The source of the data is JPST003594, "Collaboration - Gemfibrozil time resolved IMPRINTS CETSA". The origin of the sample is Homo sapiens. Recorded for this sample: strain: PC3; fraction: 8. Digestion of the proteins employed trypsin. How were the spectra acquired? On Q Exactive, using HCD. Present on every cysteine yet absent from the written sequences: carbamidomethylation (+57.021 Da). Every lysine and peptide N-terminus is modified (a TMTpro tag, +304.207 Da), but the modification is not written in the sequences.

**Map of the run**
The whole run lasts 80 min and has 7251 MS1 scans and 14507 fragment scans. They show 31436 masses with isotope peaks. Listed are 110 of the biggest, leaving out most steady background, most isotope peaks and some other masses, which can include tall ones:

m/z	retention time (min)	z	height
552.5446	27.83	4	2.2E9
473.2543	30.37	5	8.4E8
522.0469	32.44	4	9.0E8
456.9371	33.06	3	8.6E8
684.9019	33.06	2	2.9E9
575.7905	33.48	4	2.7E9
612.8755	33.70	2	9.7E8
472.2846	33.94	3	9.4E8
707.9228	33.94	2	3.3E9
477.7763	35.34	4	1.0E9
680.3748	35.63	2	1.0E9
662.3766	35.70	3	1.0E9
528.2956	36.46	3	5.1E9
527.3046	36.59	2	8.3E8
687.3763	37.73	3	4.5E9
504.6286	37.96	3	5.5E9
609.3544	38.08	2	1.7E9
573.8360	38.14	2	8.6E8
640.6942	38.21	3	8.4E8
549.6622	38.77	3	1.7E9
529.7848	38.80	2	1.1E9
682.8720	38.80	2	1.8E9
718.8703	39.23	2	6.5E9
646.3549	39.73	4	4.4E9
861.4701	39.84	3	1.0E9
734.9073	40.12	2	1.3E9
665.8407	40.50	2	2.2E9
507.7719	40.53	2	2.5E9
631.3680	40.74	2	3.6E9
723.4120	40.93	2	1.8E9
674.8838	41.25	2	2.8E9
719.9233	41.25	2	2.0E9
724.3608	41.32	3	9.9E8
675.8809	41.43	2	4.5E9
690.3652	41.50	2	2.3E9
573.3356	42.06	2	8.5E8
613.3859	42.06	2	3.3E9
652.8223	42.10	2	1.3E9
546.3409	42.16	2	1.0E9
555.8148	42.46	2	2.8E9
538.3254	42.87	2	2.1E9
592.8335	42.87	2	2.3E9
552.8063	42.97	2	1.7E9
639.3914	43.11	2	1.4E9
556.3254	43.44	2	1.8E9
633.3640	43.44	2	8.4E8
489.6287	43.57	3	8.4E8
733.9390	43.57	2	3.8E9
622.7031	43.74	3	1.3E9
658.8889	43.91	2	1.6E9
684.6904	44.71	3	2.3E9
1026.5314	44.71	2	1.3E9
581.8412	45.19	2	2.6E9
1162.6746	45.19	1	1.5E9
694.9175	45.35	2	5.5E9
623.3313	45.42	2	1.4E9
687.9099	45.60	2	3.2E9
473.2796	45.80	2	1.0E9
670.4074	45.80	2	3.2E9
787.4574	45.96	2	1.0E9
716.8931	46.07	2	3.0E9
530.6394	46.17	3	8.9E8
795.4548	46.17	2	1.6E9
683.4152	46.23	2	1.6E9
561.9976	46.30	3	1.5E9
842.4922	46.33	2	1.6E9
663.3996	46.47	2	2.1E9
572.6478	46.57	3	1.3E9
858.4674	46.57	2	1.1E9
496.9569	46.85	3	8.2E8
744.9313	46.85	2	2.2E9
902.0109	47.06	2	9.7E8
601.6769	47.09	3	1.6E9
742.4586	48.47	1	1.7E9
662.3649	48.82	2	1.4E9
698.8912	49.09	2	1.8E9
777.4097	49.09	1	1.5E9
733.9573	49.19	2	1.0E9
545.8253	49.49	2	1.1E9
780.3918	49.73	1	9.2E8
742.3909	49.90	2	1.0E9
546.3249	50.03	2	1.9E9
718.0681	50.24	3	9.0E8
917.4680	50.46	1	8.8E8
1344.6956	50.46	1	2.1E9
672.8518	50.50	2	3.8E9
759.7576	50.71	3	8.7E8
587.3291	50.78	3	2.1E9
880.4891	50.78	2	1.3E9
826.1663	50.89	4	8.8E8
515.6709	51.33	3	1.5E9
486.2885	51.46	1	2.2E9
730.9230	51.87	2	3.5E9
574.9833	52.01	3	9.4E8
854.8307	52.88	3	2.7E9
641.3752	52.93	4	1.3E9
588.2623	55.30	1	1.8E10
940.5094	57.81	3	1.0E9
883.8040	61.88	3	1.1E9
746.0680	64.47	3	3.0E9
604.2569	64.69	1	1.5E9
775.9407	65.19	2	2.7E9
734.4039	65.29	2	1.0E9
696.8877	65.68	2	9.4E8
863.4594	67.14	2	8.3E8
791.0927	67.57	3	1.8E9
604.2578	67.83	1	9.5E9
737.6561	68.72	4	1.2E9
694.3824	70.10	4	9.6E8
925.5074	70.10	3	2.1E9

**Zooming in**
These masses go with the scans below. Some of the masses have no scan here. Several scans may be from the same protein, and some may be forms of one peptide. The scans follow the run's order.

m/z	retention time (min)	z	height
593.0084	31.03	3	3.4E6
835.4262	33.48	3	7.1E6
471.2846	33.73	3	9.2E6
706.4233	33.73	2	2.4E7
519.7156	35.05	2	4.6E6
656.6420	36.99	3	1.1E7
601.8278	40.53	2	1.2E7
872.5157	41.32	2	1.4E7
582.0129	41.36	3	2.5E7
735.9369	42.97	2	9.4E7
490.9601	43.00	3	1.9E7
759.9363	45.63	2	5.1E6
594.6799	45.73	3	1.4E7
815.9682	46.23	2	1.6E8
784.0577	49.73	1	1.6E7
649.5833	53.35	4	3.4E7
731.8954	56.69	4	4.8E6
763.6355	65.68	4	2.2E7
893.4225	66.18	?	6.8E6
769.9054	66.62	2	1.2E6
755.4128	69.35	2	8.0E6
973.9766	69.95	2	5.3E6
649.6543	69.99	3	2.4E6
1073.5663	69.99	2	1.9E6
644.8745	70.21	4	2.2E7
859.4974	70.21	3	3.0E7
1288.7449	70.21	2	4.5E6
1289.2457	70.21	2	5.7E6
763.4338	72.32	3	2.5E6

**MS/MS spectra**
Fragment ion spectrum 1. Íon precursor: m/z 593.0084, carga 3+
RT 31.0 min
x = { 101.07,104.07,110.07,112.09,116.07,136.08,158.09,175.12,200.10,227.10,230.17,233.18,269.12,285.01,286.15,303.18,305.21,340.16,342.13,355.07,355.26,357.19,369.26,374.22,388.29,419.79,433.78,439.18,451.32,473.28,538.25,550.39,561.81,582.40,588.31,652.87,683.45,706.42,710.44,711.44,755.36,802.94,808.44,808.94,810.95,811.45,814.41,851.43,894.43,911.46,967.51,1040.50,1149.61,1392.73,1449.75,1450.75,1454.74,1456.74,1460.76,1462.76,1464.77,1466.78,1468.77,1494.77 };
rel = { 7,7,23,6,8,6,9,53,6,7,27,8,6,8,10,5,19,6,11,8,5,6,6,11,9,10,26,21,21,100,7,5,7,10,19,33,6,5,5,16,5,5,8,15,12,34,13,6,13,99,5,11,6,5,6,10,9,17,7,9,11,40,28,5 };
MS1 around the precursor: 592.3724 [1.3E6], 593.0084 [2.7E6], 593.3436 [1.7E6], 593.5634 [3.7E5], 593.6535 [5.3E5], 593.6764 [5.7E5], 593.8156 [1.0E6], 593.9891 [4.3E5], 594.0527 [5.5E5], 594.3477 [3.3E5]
Putative peptide: KEPPEDVAQR [0.99]
Ion assignments: Q immonium 101.07 | R-NH3 immonium 112.09 | y1-NH3 158.09 | y1 175.12 | int AQ 200.10 | int EP 227.10 | y2-NH3 286.15 | y2 303.18 | whole tag 305.21 | int PED 342.13 | y3-NH3 357.19 | b1^2 369.26 | y3 374.22 | b2^2 433.78 | int PPED 439.18 | y4 473.28 | int PPEDV 538.25 | y5 588.31 | b6^2 652.87 | y7 814.41 | y8-NH3 894.43 | y8 911.46 | y9 1040.50

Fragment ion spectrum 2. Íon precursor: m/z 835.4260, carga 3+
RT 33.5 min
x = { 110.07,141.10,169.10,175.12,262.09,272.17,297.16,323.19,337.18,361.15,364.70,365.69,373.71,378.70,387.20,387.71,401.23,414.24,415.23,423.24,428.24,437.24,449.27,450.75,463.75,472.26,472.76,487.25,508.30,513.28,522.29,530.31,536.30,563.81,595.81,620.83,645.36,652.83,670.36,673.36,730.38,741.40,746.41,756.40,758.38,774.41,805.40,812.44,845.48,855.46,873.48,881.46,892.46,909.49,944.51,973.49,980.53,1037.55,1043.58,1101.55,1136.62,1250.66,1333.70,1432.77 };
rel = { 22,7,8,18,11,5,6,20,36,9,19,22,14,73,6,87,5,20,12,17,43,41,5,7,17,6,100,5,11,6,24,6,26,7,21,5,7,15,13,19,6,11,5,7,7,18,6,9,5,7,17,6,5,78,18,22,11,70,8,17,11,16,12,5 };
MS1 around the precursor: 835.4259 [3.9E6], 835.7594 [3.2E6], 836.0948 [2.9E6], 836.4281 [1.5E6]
Putative peptide: SGSHTVAVM[Oxidation]NVGAPAAGM[Oxidation]NAAVR [0.99]
Ion assignments: H immonium 110.07 | int AP-CO 141.10 | int AP 169.10 | y1 175.12 | int M[Oxidation]N 262.09 | int GAPA 297.16 | b4^2 337.18 | int VM[Oxidation]N 361.15 | b5-H2O^2 378.70 | b5^2 387.71 | b6-H2O^2 428.24 | b6^2 437.24 | b2 449.27 | b7-H2O^2 463.75 | b7^2 472.76 | y10^2 487.25 | b8^2 522.29 | y5 530.31 | b3 536.30 | b9^2 595.81 | a4 645.36 | b10^2 652.83 | y7-CH4SO 670.36 | b4 673.36 | y8-CH4SO 741.40 | a5 746.41 | b5-H2O 756.40 | b5 774.41 | y8 805.40 | y9-CH4SO 812.44 | a6 845.48 | b6-H2O 855.46 | b6 873.48 | y10-CH4SO 909.49 | b7 944.51 | y10 973.49 | y11-CH4SO 980.53 | y12-CH4SO 1037.55 | b8 1043.58 | y12 1101.55 | y13-CH4SO 1136.62 | y14-CH4SO 1250.66

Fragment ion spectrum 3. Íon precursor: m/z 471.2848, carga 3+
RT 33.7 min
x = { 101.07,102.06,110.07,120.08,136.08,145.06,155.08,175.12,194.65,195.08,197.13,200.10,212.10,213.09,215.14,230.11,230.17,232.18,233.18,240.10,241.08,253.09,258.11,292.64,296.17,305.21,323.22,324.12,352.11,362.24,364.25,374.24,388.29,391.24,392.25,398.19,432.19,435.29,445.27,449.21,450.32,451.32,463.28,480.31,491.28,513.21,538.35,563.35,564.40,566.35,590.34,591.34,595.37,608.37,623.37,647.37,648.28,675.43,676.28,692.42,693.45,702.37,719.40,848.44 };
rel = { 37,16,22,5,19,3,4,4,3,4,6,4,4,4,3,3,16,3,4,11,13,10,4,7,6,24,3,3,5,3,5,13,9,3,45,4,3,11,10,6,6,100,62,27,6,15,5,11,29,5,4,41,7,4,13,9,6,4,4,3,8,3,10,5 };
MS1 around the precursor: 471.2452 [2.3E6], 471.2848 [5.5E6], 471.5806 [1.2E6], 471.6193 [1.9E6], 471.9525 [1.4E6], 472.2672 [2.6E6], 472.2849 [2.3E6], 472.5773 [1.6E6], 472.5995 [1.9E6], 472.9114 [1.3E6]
Putative peptide: SAQQELK [0.99]
Ion assignments: Q immonium 101.07 | E immonium 102.06 | int AQ 200.10 | int QE-CO 230.11 | int QE-H2O 240.10 | int QE 258.11 | whole tag 305.21 | a1 364.25 | b1 392.25 | a2 435.29 | b2-H2O 445.27 | y1 451.32 | b2 463.28 | a3 563.35 | y2 564.40 | b3 591.34 | y3-H2O 675.43 | y3 693.45 | b4-NH3 702.37 | b4 719.40 | b5 848.44

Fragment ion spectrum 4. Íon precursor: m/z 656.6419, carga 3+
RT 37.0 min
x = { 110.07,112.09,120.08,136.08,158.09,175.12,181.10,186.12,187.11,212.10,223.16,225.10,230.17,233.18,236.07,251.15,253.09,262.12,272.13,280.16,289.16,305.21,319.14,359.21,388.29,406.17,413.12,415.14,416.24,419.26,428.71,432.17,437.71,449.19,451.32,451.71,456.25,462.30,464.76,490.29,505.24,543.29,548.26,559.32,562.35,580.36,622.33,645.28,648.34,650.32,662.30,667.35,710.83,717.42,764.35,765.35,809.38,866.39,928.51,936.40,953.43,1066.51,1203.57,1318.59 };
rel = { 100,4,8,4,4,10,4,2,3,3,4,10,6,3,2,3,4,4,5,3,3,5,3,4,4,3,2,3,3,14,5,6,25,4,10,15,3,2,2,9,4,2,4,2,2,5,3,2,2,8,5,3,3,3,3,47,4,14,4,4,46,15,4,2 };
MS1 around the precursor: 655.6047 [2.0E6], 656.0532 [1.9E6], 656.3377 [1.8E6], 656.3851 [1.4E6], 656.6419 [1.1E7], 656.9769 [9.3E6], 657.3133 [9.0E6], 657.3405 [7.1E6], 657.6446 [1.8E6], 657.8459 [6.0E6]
Putative peptide: NACDHLSGFNVCNR [0.99]
Ion assignments: H immonium 110.07 | R-NH3 immonium 112.09 | F immonium 120.08 | y1-NH3 158.09 | y1 175.12 | int HL-CO 223.16 | y3^2 225.10 | int HL 251.15 | int DH 253.09 | int FN 262.12 | y2-NH3 272.13 | y2 289.16 | whole tag 305.21 | int GFN 319.14 | int SGFN 406.17 | int CDH 413.12 | b1 419.26 | y3-NH3 432.17 | y3 449.19 | b5^2 451.71 | a2 462.30 | b2 490.29 | y4 548.26 | a3 622.33 | y5-NH3 645.28 | b3 650.32 | y5 662.30 | b10^2 710.83 | b4 765.35 | y6 809.38 | y7 866.39 | y8-NH3 936.40 | y8 953.43 | y9 1066.51 | y10 1203.57 | y11 1318.59

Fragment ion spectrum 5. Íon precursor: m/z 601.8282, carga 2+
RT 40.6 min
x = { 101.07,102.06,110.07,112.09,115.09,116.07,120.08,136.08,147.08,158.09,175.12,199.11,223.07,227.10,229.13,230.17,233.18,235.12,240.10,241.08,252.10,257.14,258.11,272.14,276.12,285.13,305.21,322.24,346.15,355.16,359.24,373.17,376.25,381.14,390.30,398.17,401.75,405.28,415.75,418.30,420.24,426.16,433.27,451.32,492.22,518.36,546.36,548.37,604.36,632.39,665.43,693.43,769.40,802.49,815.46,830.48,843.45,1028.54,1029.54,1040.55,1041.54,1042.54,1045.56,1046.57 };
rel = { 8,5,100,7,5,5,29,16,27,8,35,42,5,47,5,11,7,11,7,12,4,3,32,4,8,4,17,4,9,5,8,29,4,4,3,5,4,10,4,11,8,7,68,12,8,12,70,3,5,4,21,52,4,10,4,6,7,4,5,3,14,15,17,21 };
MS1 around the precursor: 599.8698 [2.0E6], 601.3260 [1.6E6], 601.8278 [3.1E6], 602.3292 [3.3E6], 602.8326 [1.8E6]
Putative peptide: QLFHPEQ [0.50]; alternatively QIFHPEQ [0.50]
Ion assignments (first sequence): Q immonium 101.07 | E immonium 102.06 | H immonium 110.07 | F immonium 120.08 | y1 147.08 | int PE-CO 199.11 | int PE 227.10 | int HP 235.12 | int FH-CO 257.14 | y2-H2O 258.11 | y2 276.12 | int FH 285.13 | whole tag 305.21 | y3-H2O 355.16 | y3 373.17 | a1 405.28 | b4^2 415.75 | b1 433.27 | y4-H2O 492.22 | a2 518.36 | b2 546.36 | a3 665.43 | b3 693.43 | a4 802.49 | b4 830.48

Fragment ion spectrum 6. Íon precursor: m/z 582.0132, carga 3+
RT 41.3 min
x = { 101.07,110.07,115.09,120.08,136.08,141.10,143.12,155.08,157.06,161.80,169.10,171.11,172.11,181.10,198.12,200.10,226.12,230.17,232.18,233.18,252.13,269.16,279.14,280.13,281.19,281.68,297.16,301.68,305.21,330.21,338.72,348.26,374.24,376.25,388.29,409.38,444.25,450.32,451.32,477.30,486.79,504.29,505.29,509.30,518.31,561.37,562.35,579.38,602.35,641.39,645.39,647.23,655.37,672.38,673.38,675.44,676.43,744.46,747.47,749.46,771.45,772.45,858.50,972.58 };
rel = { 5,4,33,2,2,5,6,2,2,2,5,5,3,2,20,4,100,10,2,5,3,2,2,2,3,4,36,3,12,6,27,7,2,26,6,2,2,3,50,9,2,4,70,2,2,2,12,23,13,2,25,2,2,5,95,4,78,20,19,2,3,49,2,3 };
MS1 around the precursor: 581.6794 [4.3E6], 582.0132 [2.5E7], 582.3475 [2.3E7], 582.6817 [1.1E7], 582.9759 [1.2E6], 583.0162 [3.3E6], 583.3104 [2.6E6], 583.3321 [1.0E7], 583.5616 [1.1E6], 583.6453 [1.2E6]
Putative peptide: AEPAVPQAPQK [0.99]
Ion assignments: Q immonium 101.07 | int PA-CO 141.10 | int AV-CO 143.12 | int PA 169.10 | int AV 171.11 | int QA-CO 172.11 | int PQ-CO 198.12 | int QA 200.10 | int PQ 226.12 | y2-NH3^2 281.68 | int PQA 297.16 | whole tag 305.21 | y3-NH3^2 330.21 | y3^2 338.72 | a1 348.26 | y4^2 374.24 | b1 376.25 | y1 451.32 | a2 477.30 | y6^2 486.79 | b2 505.29 | y2-H2O 561.37 | y2-NH3 562.35 | y2 579.38 | b3 602.35 | a4 645.39 | b4-H2O 655.37 | b4 673.38 | y3 676.43 | a5 744.46 | y4 747.47 | b5 772.45 | y5-NH3 858.50 | y6 972.58

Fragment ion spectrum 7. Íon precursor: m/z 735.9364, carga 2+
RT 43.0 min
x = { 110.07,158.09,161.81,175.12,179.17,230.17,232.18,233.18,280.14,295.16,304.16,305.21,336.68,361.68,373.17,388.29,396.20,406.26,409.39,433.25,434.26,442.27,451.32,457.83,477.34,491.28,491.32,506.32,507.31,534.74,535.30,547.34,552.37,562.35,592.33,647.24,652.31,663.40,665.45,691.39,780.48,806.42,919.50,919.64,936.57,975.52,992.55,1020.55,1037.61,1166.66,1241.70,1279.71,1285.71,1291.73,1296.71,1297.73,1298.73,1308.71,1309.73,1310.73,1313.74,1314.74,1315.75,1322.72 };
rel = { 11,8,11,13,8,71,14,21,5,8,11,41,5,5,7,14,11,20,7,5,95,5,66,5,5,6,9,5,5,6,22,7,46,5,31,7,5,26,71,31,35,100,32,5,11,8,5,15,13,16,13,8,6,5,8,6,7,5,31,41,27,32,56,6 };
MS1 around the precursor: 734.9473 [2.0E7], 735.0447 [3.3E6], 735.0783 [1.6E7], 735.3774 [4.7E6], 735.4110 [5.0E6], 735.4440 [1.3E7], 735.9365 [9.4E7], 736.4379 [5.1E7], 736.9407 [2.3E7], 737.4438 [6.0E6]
Putative peptide: ETGVDLTK [0.99]
Ion assignments: whole tag 305.21 | int TGVD 373.17 | a1 406.26 | b1 434.26 | y1 451.32 | a2 507.31 | b2 535.30 | y2 552.37 | b3 592.33 | a4 663.40 | y3 665.45 | b4 691.39 | y4 780.48 | b5 806.42 | b6 919.50 | y6 936.57 | a7 992.55 | b7 1020.55 | y7 1037.61

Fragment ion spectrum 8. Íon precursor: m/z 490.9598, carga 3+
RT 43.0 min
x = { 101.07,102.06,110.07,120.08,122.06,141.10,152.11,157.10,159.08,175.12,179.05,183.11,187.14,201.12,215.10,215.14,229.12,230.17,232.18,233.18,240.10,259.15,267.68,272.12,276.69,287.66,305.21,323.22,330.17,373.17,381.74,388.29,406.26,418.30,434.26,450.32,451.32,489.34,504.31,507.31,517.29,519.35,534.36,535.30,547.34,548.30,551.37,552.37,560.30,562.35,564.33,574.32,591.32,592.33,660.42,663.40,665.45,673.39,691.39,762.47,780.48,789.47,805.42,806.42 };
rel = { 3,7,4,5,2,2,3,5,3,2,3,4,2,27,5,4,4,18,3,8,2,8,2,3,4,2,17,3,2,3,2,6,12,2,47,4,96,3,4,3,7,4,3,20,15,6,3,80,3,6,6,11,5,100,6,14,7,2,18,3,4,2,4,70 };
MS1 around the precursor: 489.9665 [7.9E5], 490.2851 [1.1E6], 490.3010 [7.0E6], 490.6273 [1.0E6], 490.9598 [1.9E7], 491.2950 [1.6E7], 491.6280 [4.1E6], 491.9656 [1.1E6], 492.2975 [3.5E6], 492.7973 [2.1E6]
The same neutral mass as scan 7, at another charge and at about the same time. The peaks in common include scan 7's b2, b3, b4, b5, y1, y2, y3 and y4.
Putative peptide: ETGVDLTK [0.99]
Ion assignments: E immonium 102.06 | int GV 157.10 | int TG 159.08 | int LT-CO 187.14 | int DL-CO 201.12 | int VD 215.10 | int LT 215.14 | int DL 229.12 | y2-H2O^2 267.68 | int GVD 272.12 | y2^2 276.69 | whole tag 305.21 | int DLT 330.17 | int TGVD 373.17 | y4-H2O^2 381.74 | a1 406.26 | b1 434.26 | y1 451.32 | a2 507.31 | b2-H2O 517.29 | y2-H2O 534.36 | b2 535.30 | y2 552.37 | a3 564.33 | b3-H2O 574.32 | b3 592.33 | a4 663.40 | y3 665.45 | b4-H2O 673.39 | b4 691.39 | y4-H2O 762.47 | y4 780.48 | b5 806.42

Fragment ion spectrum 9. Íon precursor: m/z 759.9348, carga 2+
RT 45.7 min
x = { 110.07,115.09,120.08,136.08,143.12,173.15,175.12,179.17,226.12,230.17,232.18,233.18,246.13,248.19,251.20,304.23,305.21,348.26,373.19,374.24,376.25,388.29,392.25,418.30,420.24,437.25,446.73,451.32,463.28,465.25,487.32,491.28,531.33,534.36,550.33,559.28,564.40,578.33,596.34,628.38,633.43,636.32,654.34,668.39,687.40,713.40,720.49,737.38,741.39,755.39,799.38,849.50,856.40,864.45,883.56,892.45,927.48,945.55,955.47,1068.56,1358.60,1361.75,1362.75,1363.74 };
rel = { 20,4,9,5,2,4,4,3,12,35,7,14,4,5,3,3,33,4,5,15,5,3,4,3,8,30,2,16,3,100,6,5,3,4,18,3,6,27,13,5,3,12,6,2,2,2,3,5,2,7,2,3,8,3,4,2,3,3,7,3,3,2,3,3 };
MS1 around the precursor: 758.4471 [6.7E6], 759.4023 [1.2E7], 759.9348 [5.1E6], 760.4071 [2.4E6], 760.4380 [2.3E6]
Putative peptide: SEDYGVLK [0.85]; alternatively another sequence or form [0.15]
Ion assignments: Y immonium 136.08 | whole tag 305.21 | b1 392.25 | y1 451.32 | y6-NH3^2 491.28 | y2 564.40 | b3 636.32 | y4 720.49 | b4 799.38 | b5 856.40 | y5 883.56 | a6 927.48 | b6 955.47 | b7 1068.56

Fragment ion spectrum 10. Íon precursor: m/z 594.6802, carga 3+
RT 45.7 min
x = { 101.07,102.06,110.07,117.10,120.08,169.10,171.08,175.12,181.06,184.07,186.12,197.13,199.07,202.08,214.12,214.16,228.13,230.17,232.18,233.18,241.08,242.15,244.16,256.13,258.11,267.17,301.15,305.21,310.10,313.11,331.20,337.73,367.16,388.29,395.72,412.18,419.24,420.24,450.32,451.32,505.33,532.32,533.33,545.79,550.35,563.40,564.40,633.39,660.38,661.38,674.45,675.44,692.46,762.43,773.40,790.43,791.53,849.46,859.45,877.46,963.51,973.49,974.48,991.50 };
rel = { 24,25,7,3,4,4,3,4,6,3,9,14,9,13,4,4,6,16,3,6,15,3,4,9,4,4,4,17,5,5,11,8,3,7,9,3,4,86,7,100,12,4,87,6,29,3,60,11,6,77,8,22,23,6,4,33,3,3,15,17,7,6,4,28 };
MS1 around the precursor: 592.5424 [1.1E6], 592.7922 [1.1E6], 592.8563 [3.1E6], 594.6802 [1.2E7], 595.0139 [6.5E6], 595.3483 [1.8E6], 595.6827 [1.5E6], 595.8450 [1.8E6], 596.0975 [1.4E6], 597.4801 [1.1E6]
Putative peptide: DLQESNVQLK [0.99]
Ion assignments: Q immonium 101.07 | E immonium 102.06 | int SN-H2O 184.07 | int NV-CO 186.12 | int SN 202.08 | int NV 214.12 | int LQ-CO 214.16 | int VQ 228.13 | int LQ 242.15 | int QE 258.11 | int SNV 301.15 | whole tag 305.21 | b1 420.24 | y1 451.32 | a2 505.33 | b2 533.33 | y2 564.40 | a3 633.39 | b3 661.38 | y3-H2O 674.45 | y3-NH3 675.44 | y3 692.46 | a4 762.43 | b4-NH3 773.40 | b4 790.43 | y4 791.53 | a5 849.46 | b5-H2O 859.45 | b5 877.46 | a6 963.51 | b6-H2O 973.49 | b6-NH3 974.48 | b6 991.50

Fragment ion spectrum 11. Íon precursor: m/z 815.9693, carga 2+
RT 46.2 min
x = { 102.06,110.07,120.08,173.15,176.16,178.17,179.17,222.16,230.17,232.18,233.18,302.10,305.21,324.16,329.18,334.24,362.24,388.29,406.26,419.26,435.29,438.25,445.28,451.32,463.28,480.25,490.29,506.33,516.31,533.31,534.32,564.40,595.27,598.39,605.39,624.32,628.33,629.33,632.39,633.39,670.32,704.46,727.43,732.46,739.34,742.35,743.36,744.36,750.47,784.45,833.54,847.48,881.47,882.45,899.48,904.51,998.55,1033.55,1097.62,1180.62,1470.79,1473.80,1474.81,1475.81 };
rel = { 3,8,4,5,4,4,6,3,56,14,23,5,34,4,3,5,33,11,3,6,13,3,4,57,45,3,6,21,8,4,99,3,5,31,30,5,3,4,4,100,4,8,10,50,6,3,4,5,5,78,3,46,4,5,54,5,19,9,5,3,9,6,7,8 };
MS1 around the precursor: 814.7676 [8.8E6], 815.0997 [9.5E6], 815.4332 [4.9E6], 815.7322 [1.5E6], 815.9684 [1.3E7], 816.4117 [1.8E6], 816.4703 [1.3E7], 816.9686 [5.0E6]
Putative peptide: none found

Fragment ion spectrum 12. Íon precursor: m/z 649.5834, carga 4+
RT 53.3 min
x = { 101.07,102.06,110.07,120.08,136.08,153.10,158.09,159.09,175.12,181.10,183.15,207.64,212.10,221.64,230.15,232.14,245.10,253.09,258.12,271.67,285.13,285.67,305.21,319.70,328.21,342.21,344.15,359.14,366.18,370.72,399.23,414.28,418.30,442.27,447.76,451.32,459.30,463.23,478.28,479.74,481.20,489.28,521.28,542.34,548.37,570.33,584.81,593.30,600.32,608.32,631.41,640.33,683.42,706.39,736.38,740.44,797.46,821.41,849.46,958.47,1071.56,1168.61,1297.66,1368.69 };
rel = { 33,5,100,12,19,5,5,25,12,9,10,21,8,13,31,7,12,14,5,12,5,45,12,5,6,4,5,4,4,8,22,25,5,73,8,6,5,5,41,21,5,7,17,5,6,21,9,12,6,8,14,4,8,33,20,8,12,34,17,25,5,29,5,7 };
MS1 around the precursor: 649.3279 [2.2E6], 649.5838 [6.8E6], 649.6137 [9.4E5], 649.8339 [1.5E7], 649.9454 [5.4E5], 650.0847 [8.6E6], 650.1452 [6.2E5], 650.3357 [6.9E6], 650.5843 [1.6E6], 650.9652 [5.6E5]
Putative peptide: HQLGGPM[Oxidation]WAEPIHDLDFVGR [0.99]
Ion assignments: Q immonium 101.07 | E immonium 102.06 | H immonium 110.07 | F immonium 120.08 | y1-NH3 158.09 | W immonium 159.09 | y1 175.12 | int GGP 212.10 | b1^2 221.64 | y2 232.14 | int PM[Oxidation] 245.10 | int HD 253.09 | int WA 258.12 | b2^2 285.67 | whole tag 305.21 | b3^2 342.21 | int DLD 344.15 | int GGPM[Oxidation] 359.14 | int IHD 366.18 | b4^2 370.72 | b5^2 399.23 | a1 414.28 | b1 442.27 | b6^2 447.76 | int PIHD 463.23 | y4 478.28 | y8^2 479.74 | int HDLD 481.20 | b7^2 521.28 | a2 542.34 | b2 570.33 | y10^2 584.81 | y5 593.30 | y11-H2O^2 640.33 | b3 683.42 | y6 706.39 | b4 740.44 | b5 797.46 | y7 821.41 | y8 958.47 | y9 1071.56 | y10 1168.61 | y11 1297.66 | y12 1368.69

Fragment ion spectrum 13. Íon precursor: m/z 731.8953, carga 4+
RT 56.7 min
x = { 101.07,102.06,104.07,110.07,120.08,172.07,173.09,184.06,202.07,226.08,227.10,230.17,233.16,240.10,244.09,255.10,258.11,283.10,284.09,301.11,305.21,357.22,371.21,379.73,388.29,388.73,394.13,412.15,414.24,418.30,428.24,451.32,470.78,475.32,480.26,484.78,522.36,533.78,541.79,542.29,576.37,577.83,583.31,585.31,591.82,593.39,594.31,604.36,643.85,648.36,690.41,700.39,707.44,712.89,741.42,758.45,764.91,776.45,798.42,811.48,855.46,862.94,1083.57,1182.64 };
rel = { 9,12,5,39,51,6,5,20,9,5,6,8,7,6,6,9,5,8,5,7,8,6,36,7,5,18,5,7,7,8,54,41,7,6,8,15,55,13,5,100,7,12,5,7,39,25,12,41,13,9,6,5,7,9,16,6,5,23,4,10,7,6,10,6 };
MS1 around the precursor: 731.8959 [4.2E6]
Putative peptide: not identified

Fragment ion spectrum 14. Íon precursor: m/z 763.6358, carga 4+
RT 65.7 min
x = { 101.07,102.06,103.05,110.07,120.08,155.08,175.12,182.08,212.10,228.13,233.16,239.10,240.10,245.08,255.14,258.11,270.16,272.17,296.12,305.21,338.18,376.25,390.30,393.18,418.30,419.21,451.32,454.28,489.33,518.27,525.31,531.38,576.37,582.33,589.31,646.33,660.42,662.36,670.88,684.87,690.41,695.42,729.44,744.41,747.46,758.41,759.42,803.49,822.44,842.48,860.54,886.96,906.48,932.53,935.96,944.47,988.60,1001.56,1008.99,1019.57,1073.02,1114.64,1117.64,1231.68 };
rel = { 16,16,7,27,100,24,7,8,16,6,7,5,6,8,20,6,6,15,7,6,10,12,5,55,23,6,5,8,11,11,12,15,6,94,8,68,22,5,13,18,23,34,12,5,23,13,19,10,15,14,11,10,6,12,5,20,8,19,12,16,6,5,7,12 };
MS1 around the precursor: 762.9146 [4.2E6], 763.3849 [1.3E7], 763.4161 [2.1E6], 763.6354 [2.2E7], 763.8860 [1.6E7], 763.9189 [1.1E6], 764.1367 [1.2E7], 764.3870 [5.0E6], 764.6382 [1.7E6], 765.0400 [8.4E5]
Putative peptide: LLESLQENHFQEDEQFLGAVM[Oxidation]PR picked at isotope +1 [0.99]
Ion assignments: Q immonium 101.07 | E immonium 102.06 | H immonium 110.07 | F immonium 120.08 | y1 175.12 | int GAV 228.13 | int QE-H2O 240.10 | int ED 245.08 | y2-NH3 255.14 | int QE 258.11 | y2 272.17 | whole tag 305.21 | a1 390.30 | b1 418.30 | y3 419.21 | y4-CH4SO 454.28 | y4 518.27 | y5-CH4SO 525.31 | b2 531.38 | y6-CH4SO 582.33 | y5 589.31 | y6 646.33 | b3 660.42 | b9^2 684.87 | y7-CH4SO 695.42 | b4-H2O 729.44 | b4 747.46 | b10^2 758.41 | y7 759.42 | b11^2 822.44 | b5 860.54 | b12^2 886.96 | y8 906.48 | b13-NH3^2 935.96 | b13^2 944.47 | b6 988.60 | b14^2 1008.99 | b15^2 1073.02 | b7 1117.64 | b8 1231.68

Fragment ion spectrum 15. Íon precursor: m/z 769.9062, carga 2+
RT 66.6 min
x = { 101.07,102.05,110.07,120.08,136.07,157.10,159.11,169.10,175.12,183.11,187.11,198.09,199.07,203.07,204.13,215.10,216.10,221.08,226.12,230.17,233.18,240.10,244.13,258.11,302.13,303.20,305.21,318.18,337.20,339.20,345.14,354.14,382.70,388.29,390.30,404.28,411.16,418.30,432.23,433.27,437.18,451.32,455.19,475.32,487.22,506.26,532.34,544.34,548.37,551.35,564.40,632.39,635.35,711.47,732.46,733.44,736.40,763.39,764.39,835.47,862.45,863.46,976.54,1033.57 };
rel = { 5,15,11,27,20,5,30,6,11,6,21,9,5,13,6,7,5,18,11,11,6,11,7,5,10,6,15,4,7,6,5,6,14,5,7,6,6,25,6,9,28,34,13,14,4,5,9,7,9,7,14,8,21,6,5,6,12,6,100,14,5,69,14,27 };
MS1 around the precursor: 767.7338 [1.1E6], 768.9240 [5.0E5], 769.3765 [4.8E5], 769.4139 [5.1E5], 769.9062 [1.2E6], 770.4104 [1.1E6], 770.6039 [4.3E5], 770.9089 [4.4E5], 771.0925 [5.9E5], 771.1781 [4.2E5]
Putative peptide: LGCEVLGVSVDS [0.99]
Ion assignments: E immonium 102.05 | y2-H2O 203.07 | y2 221.08 | int GVS-H2O 226.12 | int GVS 244.13 | y3-H2O 302.13 | whole tag 305.21 | a1 390.30 | b1 418.30 | b2 475.32 | b3 635.35 | a4 736.40 | b4 764.39 | a5 835.47 | b5 863.46 | b6 976.54 | b7 1033.57

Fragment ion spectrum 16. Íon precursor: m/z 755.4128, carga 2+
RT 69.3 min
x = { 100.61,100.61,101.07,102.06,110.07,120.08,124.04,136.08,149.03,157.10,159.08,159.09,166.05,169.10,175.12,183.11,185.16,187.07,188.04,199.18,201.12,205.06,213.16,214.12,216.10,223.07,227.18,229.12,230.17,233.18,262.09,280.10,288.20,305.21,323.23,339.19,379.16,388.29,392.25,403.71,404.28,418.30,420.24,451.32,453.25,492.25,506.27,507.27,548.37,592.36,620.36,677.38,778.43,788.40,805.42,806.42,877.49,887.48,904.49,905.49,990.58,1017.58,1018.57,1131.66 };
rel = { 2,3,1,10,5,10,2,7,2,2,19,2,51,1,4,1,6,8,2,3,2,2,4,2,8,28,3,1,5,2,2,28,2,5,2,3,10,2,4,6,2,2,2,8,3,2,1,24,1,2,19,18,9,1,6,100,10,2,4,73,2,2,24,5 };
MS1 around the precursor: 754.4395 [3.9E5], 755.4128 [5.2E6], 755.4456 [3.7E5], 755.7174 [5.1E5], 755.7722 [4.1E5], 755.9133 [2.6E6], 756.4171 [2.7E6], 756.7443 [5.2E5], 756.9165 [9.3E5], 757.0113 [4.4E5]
Putative peptide: SDIGEVILVGGM[Oxidation] [0.99]
Ion assignments: E immonium 102.06 | int VG 157.10 | y2-CH4SO 159.08 | y1 166.05 | int VI-CO 185.16 | int GE 187.07 | int IL-CO 199.18 | int DI-CO 201.12 | y2-H2O 205.06 | int VI 213.16 | int VGG 214.12 | y3-CH4SO 216.10 | y2 223.07 | int IL 227.18 | int DI 229.12 | y3-H2O 262.09 | y3 280.10 | whole tag 305.21 | y4 379.16 | b1 392.25 | y5 492.25 | b2 507.27 | a3 592.36 | b3 620.36 | b4 677.38 | a5 778.43 | b5 806.42 | a6 877.49 | b6-H2O 887.48 | b6 905.49 | a7 990.58 | b7 1018.57 | b8 1131.66

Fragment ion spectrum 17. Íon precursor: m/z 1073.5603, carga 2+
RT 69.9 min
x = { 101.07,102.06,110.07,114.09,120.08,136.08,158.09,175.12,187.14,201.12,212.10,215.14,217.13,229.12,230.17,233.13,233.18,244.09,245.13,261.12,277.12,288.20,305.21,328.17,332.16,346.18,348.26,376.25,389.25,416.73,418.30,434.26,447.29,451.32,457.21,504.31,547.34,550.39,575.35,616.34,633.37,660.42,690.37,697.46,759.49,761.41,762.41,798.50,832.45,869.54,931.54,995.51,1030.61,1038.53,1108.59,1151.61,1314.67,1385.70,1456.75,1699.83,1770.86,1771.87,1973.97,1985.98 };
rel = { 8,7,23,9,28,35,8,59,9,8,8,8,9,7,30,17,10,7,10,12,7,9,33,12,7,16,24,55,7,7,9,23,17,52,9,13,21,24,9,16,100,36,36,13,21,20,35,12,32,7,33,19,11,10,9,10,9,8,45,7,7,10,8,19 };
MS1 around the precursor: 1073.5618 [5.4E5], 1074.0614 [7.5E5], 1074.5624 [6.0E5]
Putative peptide: AAGADAAYIFEEPFTIR [0.99]
Ion assignments: E immonium 102.06 | F immonium 120.08 | Y immonium 136.08 | y1-NH3 158.09 | y1 175.12 | int TI-CO 187.14 | int TI 215.14 | int PF-CO 217.13 | int GAD 244.09 | int PF 245.13 | int FE 277.12 | y2 288.20 | whole tag 305.21 | int PFT-H2O 328.17 | int PFT 346.18 | a1 348.26 | b1 376.25 | y3 389.25 | b2 447.29 | b3 504.31 | b4 575.35 | y5-NH3 616.34 | y5 633.37 | b5 690.37 | b6 761.41 | y6 762.41 | b7 832.45 | b8 995.51 | y8 1038.53 | b9 1108.59 | y9 1151.61 | y10 1314.67 | y11 1385.70 | y12 1456.75 | y15 1699.83 | y16 1770.86 | y16 isotope 1771.87

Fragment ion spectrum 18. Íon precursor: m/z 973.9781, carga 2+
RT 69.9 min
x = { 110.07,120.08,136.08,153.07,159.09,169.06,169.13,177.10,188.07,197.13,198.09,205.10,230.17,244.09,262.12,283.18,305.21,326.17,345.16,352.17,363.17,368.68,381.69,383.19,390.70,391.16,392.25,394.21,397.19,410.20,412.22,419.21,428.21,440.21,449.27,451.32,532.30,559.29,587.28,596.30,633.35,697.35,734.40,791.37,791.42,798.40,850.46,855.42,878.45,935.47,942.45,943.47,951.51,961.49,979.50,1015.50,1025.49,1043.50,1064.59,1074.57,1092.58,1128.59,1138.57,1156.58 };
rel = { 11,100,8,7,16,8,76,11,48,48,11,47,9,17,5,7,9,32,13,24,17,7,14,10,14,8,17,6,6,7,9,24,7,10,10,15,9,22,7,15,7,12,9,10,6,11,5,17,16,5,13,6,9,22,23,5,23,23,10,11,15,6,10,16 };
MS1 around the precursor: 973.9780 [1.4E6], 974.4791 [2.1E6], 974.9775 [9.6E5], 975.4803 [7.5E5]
Putative peptide: SGM[Oxidation]TTGSTLPVEGGFW [0.99]
Ion assignments: F immonium 120.08 | W immonium 159.09 | y1 205.10 | int EGG 244.09 | int GGF 262.12 | whole tag 305.21 | int PVE 326.17 | y2 352.17 | int PVEG 383.19 | int EGGF 391.16 | b1 392.25 | int PVEGG 440.21 | b2 449.27 | b3-CH4SO 532.30 | int PVEGGF 587.28 | b3 596.30 | b4-CH4SO 633.35 | b4 697.35 | b5-CH4SO 734.40 | y7 791.37 | b6-CH4SO 791.42 | b5 798.40 | b6 855.42 | b7-CH4SO 878.45 | b7 942.45 | b8-CH4SO 979.50 | a8 1015.50 | b8-H2O 1025.49 | b8 1043.50 | b9-CH4SO 1092.58 | a9 1128.59 | b9-H2O 1138.57 | b9 1156.58

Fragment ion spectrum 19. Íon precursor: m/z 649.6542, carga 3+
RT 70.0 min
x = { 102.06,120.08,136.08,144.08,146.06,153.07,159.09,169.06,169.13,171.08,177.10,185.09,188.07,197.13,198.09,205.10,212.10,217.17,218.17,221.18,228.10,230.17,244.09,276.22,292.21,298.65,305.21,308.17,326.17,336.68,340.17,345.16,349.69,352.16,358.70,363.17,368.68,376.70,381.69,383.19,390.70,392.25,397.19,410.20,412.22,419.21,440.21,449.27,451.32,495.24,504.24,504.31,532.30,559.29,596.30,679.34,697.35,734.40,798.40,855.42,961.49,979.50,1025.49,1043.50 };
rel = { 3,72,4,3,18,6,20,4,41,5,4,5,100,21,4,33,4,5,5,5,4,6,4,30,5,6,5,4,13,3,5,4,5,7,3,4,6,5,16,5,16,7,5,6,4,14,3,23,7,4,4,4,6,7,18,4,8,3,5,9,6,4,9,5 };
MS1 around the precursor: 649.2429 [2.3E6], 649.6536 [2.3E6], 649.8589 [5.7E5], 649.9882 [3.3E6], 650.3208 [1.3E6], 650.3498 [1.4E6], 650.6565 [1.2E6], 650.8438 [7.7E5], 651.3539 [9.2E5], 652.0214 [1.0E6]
Same neutral mass as scan 18, in a different charge state and at about the same time. Recurring here: that scan's b2, b3, b4, b5, b6, b8, y1 and y2.
Putative peptide: SGM[Oxidation]TTGSTLPVEGGFW [0.99]
Ion assignments: E immonium 102.06 | F immonium 120.08 | W immonium 159.09 | y1 205.10 | int EGG 244.09 | whole tag 305.21 | int PVE 326.17 | y2 352.16 | int PVEG 383.19 | b1 392.25 | int PVEGG 440.21 | b2 449.27 | b3-CH4SO 532.30 | b3 596.30 | b4-H2O 679.34 | b4 697.35 | b5-CH4SO 734.40 | b5 798.40 | b6 855.42 | b8-CH4SO 979.50 | b8-H2O 1025.49 | b8 1043.50

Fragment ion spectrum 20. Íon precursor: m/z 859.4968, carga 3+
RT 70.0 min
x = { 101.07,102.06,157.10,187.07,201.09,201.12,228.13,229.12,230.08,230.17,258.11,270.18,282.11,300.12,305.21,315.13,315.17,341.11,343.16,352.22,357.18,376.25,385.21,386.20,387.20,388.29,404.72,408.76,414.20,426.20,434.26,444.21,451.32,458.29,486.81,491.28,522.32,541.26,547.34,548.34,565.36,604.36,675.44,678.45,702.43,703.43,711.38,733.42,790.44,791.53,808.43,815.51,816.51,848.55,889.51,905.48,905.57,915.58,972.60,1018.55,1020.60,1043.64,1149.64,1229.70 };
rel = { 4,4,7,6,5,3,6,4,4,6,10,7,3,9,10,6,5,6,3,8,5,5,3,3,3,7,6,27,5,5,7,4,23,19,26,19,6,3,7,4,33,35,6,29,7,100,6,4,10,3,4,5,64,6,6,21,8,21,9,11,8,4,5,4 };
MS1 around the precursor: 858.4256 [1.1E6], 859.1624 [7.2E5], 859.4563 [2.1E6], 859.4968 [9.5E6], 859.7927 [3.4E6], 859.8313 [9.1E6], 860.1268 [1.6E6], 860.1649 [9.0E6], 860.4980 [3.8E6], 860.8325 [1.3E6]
Putative peptide: ADLVIVGAEGVVEN[Deamidated]GGIINK [0.99]
Ion assignments: E immonium 102.06 | int VG 157.10 | int EG 187.07 | int AE 201.09 | int DL-CO 201.12 | int IN 228.13 | int DL 229.12 | int N[Deamidated]GG 230.08 | int GAE 258.11 | int IVG 270.18 | whole tag 305.21 | int GAEG 315.13 | int N[Deamidated]GGI 343.16 | int VGAE 357.18 | b1 376.25 | int EGVV 385.21 | y1 451.32 | b2 491.28 | y2-NH3 548.34 | y2 565.36 | b3 604.36 | a4 675.44 | y3 678.45 | b4 703.43 | y4 791.53 | b5 816.51 | y5 848.55 | y6 905.57 | b6 915.58 | b7 972.60 | y7 1020.60 | b8 1043.64 | y8 1149.64 | b10 1229.70

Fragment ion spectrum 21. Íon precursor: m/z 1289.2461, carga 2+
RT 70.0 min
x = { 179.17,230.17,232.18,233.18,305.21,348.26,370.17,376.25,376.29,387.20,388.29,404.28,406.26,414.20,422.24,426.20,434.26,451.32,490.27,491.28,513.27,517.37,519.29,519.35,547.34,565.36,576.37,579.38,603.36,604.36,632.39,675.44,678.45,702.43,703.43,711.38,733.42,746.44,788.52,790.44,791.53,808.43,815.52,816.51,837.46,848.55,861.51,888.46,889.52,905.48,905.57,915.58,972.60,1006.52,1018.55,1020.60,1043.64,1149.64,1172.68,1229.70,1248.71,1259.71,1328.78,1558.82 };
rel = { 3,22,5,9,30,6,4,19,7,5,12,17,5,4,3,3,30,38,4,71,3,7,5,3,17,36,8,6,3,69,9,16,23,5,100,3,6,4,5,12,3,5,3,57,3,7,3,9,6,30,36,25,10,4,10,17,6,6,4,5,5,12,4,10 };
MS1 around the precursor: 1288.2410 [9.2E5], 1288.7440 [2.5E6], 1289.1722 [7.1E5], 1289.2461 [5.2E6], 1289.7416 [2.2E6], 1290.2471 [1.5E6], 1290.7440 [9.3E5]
Putative peptide: ADLVIVGAEGVVEN[Deamidated]GGIINK picked at isotope +1 [0.90]
Ion assignments: whole tag 305.21 | a1 348.26 | b1 376.25 | y1 451.32 | b2 491.28 | y2 565.36 | a3 576.37 | b3 604.36 | a4 675.44 | y3 678.45 | b4 703.43 | a5 788.52 | y4 791.53 | b5 816.51 | y5 848.55 | y6 905.57 | b6 915.58 | b7 972.60 | y7 1020.60 | b8 1043.64 | y8 1149.64 | b9 1172.68 | b10 1229.70 | y9 1248.71 | b11 1328.78

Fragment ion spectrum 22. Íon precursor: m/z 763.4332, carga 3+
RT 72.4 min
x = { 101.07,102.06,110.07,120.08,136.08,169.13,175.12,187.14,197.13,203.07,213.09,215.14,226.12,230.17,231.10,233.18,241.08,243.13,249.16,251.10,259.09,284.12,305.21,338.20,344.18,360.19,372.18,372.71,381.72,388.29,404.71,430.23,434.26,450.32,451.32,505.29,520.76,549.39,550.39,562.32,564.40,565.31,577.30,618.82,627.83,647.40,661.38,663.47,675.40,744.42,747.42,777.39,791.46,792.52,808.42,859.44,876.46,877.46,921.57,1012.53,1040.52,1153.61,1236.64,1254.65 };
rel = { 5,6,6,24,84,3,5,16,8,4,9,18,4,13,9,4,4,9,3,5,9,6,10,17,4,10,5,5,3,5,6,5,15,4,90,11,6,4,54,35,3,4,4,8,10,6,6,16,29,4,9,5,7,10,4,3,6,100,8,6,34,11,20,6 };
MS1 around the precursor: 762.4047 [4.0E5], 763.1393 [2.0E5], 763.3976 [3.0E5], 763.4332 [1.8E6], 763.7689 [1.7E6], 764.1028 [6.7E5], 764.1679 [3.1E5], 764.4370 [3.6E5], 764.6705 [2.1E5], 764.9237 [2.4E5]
Putative peptide: EAGISDYLTIEELVK [0.99]
Ion assignments: E immonium 102.06 | Y immonium 136.08 | int LT-CO 187.14 | int LT-H2O 197.13 | int SD 203.07 | int LT 215.14 | int EE-CO 231.10 | int EE-H2O 241.08 | int IE 243.13 | int EE 259.09 | whole tag 305.21 | int TIE 344.18 | int IEE 372.18 | b1 434.26 | y1 451.32 | b2 505.29 | y2 550.39 | b3 562.32 | a4 647.40 | y3 663.47 | b4 675.40 | b5-H2O 744.42 | y4 792.52 | b6-H2O 859.44 | b6 877.46 | y5 921.57 | a7 1012.53 | b7 1040.52 | b8 1153.61 | b9-H2O 1236.64 | b9 1254.65

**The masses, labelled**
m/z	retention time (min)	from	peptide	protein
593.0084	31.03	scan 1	KEPPEDVAQR	TRMT1
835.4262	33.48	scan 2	SGSHTVAVM[Oxidation]NVGAPAAGM[Oxidation]NAAVR	PFKM
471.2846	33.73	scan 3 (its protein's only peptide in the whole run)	SAQQELK	SVBP (rests on one peptide)
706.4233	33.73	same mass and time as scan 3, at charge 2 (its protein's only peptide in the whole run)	SAQQELK	SVBP (rests on one peptide)
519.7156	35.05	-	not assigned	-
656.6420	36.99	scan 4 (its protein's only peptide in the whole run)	NACDHLSGFNVCNR	SF3B6 (rests on one peptide)
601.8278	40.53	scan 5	QLFHPEQ (I or L uncertain)	TUBA1B (or a close relative)
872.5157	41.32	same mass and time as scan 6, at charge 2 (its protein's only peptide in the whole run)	AEPAVPQAPQK	MYL6B (rests on one peptide)
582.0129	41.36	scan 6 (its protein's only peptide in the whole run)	AEPAVPQAPQK	MYL6B (rests on one peptide)
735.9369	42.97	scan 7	ETGVDLTK	HSPA9
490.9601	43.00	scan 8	ETGVDLTK	HSPA9
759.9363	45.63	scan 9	SEDYGVLK	PRDX2
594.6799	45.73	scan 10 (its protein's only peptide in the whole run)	DLQESNVQLK	SEPTIN8 (rests on one peptide)
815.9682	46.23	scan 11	not assigned	-
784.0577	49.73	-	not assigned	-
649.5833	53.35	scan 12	HQLGGPM[Oxidation]WAEPIHDLDFVGR	TRMT1
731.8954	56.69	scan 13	not assigned	-
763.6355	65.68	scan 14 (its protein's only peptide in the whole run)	LLESLQENHFQEDEQFLGAVM[Oxidation]PR picked at isotope +1	SEPHS1 (rests on one peptide)
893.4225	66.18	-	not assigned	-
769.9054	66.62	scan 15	LGCEVLGVSVDS	PRDX2
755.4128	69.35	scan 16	SDIGEVILVGGM[Oxidation]	HSPA9
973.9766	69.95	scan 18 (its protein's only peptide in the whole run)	SGM[Oxidation]TTGSTLPVEGGFW	DCXR (rests on one peptide)
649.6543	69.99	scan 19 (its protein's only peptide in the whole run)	SGM[Oxidation]TTGSTLPVEGGFW	DCXR (rests on one peptide)
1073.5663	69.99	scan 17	AAGADAAYIFEEPFTIR	PFKM
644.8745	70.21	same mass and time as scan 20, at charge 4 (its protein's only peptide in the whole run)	ADLVIVGAEGVVEN[Deamidated]GGIINK	EIF2B1 (rests on one peptide)
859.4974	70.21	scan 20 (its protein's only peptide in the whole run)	ADLVIVGAEGVVEN[Deamidated]GGIINK	EIF2B1 (rests on one peptide)
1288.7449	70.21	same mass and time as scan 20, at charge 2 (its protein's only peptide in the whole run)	ADLVIVGAEGVVEN[Deamidated]GGIINK	EIF2B1 (rests on one peptide)
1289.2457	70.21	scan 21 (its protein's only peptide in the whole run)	ADLVIVGAEGVVEN[Deamidated]GGIINK picked at isotope +1	EIF2B1 (rests on one peptide)
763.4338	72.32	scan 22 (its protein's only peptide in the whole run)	EAGISDYLTIEELVK	FUCA2 (rests on one peptide)

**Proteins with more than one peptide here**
- Scans 1 and 12: 2 peptides of tRNA (guanine(26)-N(2))-dimethyltransferase (TRMT1, Q9NXH9). These scans cover residues 391-410 and 588-597 of its 659 residues.
- Scans 2 and 17: 2 peptides of ATP-dependent 6-phosphofructokinase, muscle type (PFKM, P08237). These scans cover residues 398-420 and 587-603 of its 780 residues.
- Scans 7, 8 and 16: 2 peptides of Stress-70 protein, mitochondrial (HSPA9, P38646). These scans cover residues 293-300 and 378-389 of its 679 residues.
- Scans 9 and 15: 2 peptides of Peroxiredoxin-2 (PRDX2, P32119). These scans cover residues 68-79 and 112-119 of its 198 residues.